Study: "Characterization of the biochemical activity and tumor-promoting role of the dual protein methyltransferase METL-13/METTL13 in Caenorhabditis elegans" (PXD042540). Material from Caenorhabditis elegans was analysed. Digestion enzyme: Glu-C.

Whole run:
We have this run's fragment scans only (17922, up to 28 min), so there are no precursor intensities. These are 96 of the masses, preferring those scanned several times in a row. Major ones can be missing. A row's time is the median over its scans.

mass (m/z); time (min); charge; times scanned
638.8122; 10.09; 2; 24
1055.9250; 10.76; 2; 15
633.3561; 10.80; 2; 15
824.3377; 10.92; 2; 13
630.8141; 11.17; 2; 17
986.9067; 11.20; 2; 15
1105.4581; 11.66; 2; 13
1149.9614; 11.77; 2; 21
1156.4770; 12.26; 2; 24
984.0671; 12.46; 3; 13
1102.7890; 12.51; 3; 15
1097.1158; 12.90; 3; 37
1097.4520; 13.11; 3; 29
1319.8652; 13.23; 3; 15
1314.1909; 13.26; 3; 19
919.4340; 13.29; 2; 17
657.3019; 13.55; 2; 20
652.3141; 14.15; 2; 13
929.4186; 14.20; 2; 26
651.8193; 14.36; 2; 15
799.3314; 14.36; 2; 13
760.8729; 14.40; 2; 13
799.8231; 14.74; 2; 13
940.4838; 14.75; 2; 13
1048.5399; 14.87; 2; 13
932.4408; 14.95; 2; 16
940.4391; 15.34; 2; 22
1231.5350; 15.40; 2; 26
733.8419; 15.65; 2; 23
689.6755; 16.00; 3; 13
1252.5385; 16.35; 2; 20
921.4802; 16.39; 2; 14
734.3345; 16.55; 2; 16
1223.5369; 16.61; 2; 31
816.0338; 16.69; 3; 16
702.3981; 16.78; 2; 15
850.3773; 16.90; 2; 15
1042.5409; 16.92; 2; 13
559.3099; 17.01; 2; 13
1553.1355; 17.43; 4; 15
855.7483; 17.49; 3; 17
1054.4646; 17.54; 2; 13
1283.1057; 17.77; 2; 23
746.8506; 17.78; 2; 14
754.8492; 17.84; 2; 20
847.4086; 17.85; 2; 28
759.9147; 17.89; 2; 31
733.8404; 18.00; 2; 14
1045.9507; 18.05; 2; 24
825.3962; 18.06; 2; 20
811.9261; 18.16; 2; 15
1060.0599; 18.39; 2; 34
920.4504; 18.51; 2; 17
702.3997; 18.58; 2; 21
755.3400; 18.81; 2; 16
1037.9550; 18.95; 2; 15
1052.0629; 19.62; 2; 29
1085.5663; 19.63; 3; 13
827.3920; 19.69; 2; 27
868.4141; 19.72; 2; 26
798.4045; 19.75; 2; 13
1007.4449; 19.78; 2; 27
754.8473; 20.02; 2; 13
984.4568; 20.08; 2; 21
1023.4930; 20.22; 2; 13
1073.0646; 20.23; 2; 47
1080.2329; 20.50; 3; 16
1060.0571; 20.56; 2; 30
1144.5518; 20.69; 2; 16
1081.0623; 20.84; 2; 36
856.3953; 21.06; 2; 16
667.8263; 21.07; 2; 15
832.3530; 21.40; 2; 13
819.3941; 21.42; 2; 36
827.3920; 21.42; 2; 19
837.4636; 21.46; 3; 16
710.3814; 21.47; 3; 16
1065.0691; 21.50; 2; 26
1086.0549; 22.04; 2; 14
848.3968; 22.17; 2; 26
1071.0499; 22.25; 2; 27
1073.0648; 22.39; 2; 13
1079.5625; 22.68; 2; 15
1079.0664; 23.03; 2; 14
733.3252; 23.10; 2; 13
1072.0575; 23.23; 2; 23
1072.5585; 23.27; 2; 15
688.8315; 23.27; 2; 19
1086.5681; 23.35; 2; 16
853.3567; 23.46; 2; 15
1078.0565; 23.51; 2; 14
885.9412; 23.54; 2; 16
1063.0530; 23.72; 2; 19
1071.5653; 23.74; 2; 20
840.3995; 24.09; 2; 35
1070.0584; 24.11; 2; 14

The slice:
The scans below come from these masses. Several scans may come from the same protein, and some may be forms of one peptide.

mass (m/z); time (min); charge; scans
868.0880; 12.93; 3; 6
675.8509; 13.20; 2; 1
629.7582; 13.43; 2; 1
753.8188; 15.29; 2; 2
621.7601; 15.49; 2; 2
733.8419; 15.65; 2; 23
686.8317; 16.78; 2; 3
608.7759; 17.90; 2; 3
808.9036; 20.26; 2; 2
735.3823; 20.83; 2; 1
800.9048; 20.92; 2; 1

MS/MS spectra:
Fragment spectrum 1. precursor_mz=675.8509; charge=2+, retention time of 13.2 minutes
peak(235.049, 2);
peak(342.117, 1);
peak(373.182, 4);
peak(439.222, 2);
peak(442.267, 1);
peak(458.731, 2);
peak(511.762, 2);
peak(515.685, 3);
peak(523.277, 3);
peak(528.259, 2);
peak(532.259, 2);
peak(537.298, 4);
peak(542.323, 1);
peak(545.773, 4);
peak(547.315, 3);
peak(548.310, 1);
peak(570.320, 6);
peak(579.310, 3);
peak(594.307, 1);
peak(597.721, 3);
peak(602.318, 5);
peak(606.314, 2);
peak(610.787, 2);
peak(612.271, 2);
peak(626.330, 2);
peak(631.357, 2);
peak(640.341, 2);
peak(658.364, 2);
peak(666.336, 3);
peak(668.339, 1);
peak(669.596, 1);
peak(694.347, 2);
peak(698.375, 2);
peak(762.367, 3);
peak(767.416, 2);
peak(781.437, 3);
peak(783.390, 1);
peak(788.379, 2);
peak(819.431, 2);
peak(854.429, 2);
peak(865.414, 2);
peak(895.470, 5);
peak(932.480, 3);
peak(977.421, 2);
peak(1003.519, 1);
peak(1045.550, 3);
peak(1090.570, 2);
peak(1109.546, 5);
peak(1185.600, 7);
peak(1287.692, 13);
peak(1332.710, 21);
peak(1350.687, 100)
Peak assignments: y_5 (547.315) | y_6 +M(ox) (694.347) | y_9^2 +QLS (511.762) | y_10 +S (1109.546) | b_5 (570.320) | b_8 +SM(ox)K (932.480) | b_9 +A (1003.519) | b_10 +S (1090.570) | b_10^2 (545.773) | b_11^2 +L (602.318) | y_10-CH4SO (1045.550) | y_11-NH3^2 (610.787) | b_4-H2O (439.222) | b_6-NH3 (640.341) | a_5 (542.323) | p (1350.687)
Sequences that fit:
  LQSQLSM(ox)KASLE	0.90
Protein: Keratin, type I cytoskeletal 14 (KRT14, P02533, Homo sapiens) (or a close relative), a common contaminant

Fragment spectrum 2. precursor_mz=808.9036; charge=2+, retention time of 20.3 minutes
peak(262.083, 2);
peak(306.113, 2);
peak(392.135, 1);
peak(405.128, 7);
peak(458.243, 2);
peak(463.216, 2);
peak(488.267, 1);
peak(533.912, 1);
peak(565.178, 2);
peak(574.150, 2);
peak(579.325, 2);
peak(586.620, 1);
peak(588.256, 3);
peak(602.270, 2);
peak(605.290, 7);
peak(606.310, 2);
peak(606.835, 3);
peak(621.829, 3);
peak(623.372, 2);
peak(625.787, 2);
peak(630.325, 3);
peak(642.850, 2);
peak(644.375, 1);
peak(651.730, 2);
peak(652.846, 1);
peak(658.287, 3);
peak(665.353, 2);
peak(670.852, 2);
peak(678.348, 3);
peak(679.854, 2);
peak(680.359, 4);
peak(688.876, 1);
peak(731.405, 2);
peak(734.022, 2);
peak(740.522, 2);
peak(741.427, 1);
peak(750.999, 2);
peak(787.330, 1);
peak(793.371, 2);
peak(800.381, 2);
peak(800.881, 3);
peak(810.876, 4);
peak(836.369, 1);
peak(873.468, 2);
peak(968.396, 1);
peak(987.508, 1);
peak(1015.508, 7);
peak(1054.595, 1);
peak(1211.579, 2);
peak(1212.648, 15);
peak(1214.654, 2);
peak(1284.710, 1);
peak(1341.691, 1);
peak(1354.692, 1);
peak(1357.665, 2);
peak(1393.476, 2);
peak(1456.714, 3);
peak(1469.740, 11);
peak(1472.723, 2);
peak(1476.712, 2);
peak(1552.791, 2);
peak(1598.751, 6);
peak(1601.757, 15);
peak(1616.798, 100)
Peak assignments: y_4 (488.267) | y_5 +R (644.375) | y_6 +S (731.405) | y_11 (1212.648) | y_11^2 (606.835) | b_7 (658.287) | b_13^2 (678.348) | b_14 +N (1469.740) | a_3 (306.113) | p-NH3^2 (800.381) | p (1616.798) | p-NH3^2 13C (800.881)
Sequences that fit:
  M(ox)DAAPGVDLSRILNE	0.99
Protein: Keratin, type I cytoskeletal 14 (KRT14, P02533, Homo sapiens) (or a close relative), a common contaminant

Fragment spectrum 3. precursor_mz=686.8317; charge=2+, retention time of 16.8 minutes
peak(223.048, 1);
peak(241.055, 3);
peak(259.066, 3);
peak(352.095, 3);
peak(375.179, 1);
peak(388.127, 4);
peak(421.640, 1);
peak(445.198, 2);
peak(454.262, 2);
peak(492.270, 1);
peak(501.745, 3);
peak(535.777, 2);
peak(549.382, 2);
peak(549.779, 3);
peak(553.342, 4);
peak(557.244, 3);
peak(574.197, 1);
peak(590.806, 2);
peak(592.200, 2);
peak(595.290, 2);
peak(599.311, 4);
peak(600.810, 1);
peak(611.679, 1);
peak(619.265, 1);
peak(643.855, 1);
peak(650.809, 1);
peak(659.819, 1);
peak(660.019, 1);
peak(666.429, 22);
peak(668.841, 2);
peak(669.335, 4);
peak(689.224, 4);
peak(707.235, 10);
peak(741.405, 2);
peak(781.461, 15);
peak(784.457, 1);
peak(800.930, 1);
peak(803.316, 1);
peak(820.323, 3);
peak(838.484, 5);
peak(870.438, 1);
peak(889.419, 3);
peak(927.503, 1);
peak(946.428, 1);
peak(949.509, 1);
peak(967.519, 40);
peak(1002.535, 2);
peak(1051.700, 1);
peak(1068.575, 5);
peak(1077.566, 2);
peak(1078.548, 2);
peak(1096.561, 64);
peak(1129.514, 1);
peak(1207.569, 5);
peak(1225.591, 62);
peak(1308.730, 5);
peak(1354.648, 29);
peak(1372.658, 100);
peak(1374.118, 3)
Peak assignments: y_5 (592.200) | y_6 +D (707.235) | y_7 +L (820.323) | b_5 (553.342) | b_6 +L (666.429) | b_7 +D (781.461) | b_8 +G (838.484) | b_9 +E (967.519) | b_10 +E (1096.561) | b_11 +E (1225.591) | y_5-H2O (574.197) | y_6-H2O (689.224) | y_10-NH3 (1129.514) | b_9-H2O (949.509) | b_10-H2O (1078.548) | p (1372.658)
Sequences that fit:
  (+26)-LSARVLDGEEEE	0.70
Protein: Lupus La protein (ssb-1, O01806), if the peptide is right

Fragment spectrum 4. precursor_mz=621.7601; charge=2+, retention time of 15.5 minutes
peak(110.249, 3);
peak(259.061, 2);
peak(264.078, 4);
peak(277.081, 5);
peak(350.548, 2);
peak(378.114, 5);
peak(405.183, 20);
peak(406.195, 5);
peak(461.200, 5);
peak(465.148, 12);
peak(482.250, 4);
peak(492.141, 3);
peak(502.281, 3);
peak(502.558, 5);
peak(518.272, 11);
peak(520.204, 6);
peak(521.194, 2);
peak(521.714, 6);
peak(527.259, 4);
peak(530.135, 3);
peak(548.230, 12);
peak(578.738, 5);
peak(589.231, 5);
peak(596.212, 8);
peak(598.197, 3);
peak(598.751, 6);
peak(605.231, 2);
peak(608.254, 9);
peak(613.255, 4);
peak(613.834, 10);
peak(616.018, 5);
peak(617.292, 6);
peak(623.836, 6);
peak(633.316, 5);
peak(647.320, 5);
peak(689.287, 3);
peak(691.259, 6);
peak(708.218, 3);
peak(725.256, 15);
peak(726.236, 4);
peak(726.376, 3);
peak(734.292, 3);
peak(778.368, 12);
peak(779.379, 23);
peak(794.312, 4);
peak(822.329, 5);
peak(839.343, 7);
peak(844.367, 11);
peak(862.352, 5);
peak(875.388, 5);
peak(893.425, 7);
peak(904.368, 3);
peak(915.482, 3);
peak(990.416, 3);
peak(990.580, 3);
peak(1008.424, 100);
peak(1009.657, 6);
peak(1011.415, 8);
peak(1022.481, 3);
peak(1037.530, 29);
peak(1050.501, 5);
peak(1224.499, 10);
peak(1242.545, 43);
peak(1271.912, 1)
Peak assignments: y_4 (518.272) | y_5 +E (647.320) | y_6 +M (778.368) | y_8 +DD (1008.424) | b_5 (596.212) | b_6 +E (725.256) | b_9^2 +LKE (548.230) | y_7-H2O (875.388) | y_8-H2O (990.416) | p-NH3^2 (613.255)
Sequences that fit:
  SFDDMELKEE	0.98
Protein: Eukaryotic initiation factor 4A (inf-1, P27639)

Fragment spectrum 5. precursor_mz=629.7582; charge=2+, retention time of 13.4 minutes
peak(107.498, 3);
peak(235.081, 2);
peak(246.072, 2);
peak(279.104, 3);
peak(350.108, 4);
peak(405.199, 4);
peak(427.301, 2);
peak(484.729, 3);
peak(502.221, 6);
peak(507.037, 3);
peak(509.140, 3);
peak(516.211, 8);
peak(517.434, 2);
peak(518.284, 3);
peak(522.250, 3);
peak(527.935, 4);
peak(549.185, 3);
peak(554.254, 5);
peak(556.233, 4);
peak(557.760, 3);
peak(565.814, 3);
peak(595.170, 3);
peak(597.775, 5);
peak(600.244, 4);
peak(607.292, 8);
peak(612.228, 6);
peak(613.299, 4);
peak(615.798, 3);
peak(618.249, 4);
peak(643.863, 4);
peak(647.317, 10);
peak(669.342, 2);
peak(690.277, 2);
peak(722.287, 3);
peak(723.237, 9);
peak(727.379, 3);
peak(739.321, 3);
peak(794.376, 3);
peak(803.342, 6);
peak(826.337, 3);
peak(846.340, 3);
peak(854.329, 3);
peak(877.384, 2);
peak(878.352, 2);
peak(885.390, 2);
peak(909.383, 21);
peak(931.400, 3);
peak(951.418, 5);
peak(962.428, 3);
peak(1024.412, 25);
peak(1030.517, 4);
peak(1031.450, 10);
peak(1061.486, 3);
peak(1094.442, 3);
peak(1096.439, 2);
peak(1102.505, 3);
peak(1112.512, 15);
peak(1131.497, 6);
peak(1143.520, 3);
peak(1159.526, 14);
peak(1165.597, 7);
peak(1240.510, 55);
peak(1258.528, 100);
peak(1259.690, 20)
Against scan 4, the neutral mass is about 16.00 Da heavier. Recurring here: that scan's y_4 and y_5. Moved by the same mass, divided by the ion's charge: scan 4's b_9^2 to 556.233, y_8 to 1024.412.
Peak assignments: y_3 +KEE (405.199) | y_4 +L (518.284) | y_5 +E (647.317) | y_7 +DM(ox) (909.383) | y_8 +D (1024.412) | b_7 (854.329) | b_9^2 +KE (556.233) | b_6-H2O (723.237) | b_9-NH3 (1094.442)
Sequences that fit:
  SFDDM(ox)ELKEE	0.99
Protein: Eukaryotic initiation factor 4A (inf-1, P27639)

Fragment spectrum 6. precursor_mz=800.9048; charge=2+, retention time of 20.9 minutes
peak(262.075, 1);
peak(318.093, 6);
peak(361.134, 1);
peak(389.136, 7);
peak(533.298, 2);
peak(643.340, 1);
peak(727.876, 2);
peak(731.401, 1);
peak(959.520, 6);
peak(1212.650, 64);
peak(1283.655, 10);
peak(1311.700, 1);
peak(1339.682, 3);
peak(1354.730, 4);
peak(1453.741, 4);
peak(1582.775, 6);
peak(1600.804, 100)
Relative to scan 2, the neutral mass is about 16.00 Da lighter. The peaks in common include scan 2's y_6 and y_11. Moved by the same mass: scan 2's b_14 to 1453.741.
Peak assignments: y_6 (731.401) | y_8 +DL (959.520) | y_11 +PGV (1212.650) | y_13 +AA (1354.730) | b_13 (1339.682) | b_14 +N (1453.741) | a_13 (1311.700)
Sequences that fit:
  MDAAPGVDLSRILNE	0.90
Protein: Keratin, type I cytoskeletal 14 (KRT14, P02533, Homo sapiens) (or a close relative), a common contaminant

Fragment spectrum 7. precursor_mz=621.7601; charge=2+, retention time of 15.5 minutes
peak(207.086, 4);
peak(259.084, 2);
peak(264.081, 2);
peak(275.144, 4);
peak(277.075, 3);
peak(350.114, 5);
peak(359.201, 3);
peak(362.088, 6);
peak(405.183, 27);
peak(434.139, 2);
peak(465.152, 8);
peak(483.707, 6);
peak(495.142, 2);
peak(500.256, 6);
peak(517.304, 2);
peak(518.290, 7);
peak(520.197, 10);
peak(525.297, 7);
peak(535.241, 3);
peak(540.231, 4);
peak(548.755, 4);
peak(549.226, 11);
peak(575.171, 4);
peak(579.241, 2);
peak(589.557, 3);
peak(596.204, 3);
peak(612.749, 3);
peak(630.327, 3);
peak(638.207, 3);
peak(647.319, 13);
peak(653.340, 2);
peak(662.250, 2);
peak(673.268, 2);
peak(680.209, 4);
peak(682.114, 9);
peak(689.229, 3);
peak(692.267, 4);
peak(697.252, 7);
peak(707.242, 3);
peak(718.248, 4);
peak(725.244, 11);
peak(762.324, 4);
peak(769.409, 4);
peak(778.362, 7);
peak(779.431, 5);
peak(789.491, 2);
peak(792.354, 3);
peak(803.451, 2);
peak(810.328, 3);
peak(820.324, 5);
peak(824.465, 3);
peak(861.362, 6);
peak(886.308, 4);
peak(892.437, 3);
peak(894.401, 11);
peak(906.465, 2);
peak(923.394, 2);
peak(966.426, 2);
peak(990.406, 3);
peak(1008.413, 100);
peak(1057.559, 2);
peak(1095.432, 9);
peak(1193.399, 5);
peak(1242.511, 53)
Same precursor as scan 4 and at about the same time. The peaks in common include scan 4's b_5, b_6, y_5, y_6 and y_8.
Peak assignments: y_4 (518.290) | y_5 +E (647.319) | y_6 +M (778.362) | y_8 +DD (1008.413) | b_5 (596.204) | b_6 +E (725.244) | b_8 +LK (966.426) | b_8^2 (483.707) | y_8-H2O (990.406) | b_6-H2O (707.242) | b_7-H2O (820.324) | a_6 (697.252) | p-H2O^2 (612.749) | p (1242.511)
Sequences that fit:
  SFDDMELKEE	0.99
Protein: Eukaryotic initiation factor 4A (inf-1, P27639)

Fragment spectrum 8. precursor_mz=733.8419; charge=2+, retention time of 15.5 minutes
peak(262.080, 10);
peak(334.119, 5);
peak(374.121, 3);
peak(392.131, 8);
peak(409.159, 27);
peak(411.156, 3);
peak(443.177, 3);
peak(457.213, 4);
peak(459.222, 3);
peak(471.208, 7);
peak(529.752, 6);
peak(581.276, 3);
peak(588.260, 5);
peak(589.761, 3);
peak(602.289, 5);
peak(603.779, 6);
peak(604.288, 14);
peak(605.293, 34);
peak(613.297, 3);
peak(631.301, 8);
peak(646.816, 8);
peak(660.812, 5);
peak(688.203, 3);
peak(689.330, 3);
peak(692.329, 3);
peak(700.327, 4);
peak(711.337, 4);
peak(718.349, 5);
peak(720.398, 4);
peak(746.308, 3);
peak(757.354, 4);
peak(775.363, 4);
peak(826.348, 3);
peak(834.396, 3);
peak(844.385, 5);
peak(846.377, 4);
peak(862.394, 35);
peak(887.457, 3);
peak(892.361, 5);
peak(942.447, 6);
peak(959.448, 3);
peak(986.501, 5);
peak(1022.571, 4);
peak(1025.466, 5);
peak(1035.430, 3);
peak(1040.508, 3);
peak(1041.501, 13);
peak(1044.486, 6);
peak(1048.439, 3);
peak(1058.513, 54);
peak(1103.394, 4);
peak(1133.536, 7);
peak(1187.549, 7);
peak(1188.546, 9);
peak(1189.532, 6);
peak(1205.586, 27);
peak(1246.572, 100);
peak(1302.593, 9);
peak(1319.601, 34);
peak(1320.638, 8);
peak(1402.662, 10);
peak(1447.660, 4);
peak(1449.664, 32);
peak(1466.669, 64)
Peak assignments: no ion series assigned
Sequences that fit: unknown

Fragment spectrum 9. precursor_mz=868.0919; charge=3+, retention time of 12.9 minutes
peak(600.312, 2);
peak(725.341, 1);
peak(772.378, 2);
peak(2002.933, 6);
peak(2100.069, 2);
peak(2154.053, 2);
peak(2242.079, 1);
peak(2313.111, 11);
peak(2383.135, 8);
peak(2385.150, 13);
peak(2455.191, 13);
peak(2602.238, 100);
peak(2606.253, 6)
Peak assignments: y_21 (2100.069) | b_20 (2002.933) | b_23 +PAA (2242.079) | b_24 +A (2313.111) | b_26 +AA (2455.191) | p (2602.238)
Sequences that fit:
  GADGSDEPKAKRTVFAEDGAPAAAAAE	0.60
Protein: Lupus La protein (ssb-1, O01806), if the peptide is right

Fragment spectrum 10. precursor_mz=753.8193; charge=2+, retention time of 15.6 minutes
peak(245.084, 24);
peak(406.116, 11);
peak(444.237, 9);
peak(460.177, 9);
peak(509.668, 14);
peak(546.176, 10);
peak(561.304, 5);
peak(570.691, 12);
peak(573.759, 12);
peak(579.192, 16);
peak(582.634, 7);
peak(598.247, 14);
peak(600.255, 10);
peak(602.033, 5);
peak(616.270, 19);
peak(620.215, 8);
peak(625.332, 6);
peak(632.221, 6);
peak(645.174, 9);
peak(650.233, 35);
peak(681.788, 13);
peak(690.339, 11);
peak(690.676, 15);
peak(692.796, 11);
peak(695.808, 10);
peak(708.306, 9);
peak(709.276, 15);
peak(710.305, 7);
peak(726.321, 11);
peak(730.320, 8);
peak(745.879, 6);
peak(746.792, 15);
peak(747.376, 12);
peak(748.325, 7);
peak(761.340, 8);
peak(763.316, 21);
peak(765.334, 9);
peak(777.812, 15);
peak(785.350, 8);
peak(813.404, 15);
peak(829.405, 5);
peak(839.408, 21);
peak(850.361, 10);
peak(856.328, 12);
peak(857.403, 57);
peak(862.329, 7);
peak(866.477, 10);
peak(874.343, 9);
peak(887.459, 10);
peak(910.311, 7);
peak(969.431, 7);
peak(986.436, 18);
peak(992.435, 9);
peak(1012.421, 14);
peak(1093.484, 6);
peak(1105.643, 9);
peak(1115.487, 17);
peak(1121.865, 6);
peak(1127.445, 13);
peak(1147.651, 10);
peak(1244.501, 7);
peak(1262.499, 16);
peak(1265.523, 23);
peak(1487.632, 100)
Peak assignments: y_5 (650.233) | y_6 +I (763.316) | y_8 +TQ (992.435) | y_9 +T (1093.484) | b_5 (616.270) | b_7 +QI (857.403) | b_8 +E (986.436) | b_9 +E (1115.487) | y_5-H2O (632.221) | y_7-NH3 (874.343) | b_5-H2O (598.247) | b_6-H2O (726.321) | b_7-H2O (839.408) | b_8-NH3 (969.431) | b_10-H2O (1244.501) | a_7 (829.405)
Sequences that fit:
  SYYTTQIEEM(ox)PE	0.99
Protein: Eukaryotic initiation factor 4A (inf-1, P27639)

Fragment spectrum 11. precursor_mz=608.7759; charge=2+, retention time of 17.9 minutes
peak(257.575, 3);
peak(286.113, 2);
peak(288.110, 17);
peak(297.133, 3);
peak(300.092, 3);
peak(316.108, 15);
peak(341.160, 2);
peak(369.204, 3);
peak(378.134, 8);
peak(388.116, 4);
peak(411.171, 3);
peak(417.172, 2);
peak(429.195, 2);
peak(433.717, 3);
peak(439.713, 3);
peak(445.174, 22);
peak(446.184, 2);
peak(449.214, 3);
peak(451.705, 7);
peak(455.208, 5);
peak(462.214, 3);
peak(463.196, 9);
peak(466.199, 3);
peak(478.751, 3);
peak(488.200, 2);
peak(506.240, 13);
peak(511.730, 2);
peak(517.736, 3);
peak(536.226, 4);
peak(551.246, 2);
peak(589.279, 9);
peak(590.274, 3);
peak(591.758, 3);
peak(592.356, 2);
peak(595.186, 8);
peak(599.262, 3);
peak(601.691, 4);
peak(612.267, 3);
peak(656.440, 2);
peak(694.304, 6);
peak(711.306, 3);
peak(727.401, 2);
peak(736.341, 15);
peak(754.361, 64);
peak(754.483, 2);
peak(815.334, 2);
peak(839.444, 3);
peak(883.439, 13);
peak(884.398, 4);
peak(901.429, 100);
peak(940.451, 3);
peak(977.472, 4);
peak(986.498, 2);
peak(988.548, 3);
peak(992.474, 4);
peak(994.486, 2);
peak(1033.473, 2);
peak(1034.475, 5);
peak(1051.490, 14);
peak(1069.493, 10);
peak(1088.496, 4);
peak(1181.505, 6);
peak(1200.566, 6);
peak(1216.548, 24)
Peak assignments: y_4 (506.240) | y_6 +FT (754.361) | y_7 +F (901.429) | b_3 +EWF (463.196) | b_5 +FT (711.306) | b_7 +KT (940.451) | b_8 +E (1069.493) | y_5-H2O (589.279) | y_5-NH3 (590.274) | y_6-H2O (736.341) | y_7-NH3 (884.398) | b_7-NH3^2 (462.214) | b_8-H2O (1051.490) | p (1216.548)
Sequences that fit:
  EWFFTKTEE	0.99
Protein: Keratin, type I cytoskeletal 14 (KRT14, P02533, Homo sapiens) (or a close relative), a common contaminant

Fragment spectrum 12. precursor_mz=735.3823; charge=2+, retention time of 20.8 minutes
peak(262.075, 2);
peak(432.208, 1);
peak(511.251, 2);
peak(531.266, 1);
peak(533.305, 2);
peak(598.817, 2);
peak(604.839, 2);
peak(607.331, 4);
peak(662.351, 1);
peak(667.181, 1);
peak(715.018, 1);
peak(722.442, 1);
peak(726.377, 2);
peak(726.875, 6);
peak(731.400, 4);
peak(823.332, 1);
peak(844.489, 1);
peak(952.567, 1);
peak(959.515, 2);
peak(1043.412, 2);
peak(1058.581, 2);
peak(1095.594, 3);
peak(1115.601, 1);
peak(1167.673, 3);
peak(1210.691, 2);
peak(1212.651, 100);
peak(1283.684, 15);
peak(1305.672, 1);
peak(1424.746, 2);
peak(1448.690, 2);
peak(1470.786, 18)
Compared with scan 6, this peptide measures about 131.05 Da lighter. Recurring here: scan 6's y_6, y_8 and y_11.
Peak assignments: y_6 (731.400) | y_7 +L (844.489) | y_8 +D (959.515) | y_9 +V (1058.581) | y_10 +G (1115.601) | y_11 +P (1212.651) | y_12 +A (1283.684) | b_6 (511.251) | b_11 (1095.594) | b_12^2 +L (604.839) | b_13-NH3 (1305.672) | p-H2O^2 (726.377) | p-NH3^2 (726.875)
Sequences that fit:
  DAAPGVDLSRILNE	0.90
  DAAPGVDLTRLLND	0.10
Protein: Keratin, type I cytoskeletal 14 (KRT14, P02533, Homo sapiens) (or a close relative), a common contaminant

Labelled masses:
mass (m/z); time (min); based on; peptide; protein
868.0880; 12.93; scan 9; GADGSDEPKAKRTVFAEDGAPAAAAAE (uncertain); ssb-1, if the peptide is right
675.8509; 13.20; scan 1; LQSQLSM(ox)KASLE; KRT14 of Homo sapiens (or a close relative), a contaminant
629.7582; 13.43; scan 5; SFDDM(ox)ELKEE; inf-1
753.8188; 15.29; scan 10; SYYTTQIEEM(ox)PE; inf-1
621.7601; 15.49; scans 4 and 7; SFDDMELKEE; inf-1
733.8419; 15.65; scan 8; not assigned; -
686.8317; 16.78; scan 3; (+26)-LSARVLDGEEEE (uncertain); ssb-1, if the peptide is right
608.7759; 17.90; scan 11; EWFFTKTEE; KRT14 of Homo sapiens (or a close relative), a contaminant
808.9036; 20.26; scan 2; M(ox)DAAPGVDLSRILNE; KRT14 of Homo sapiens (or a close relative), a contaminant
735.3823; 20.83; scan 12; DAAPGVDLSRILNE; KRT14 of Homo sapiens (or a close relative), a contaminant
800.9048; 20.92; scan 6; MDAAPGVDLSRILNE; KRT14 of Homo sapiens (or a close relative), a contaminant

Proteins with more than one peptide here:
- Scans 1, 2, 6, 11 and 12: 4 peptides of Keratin, type I cytoskeletal 14 (KRT14, P02533, Homo sapiens), a common contaminant. These scans cover residues 272-286, 304-312 and 345-356 of its 472 residues.
- Scans 4, 5, 7 and 10: 2 peptides of Eukaryotic initiation factor 4A (inf-1, P27639). These scans cover residues 30-39 and 385-396 of its 402 residues.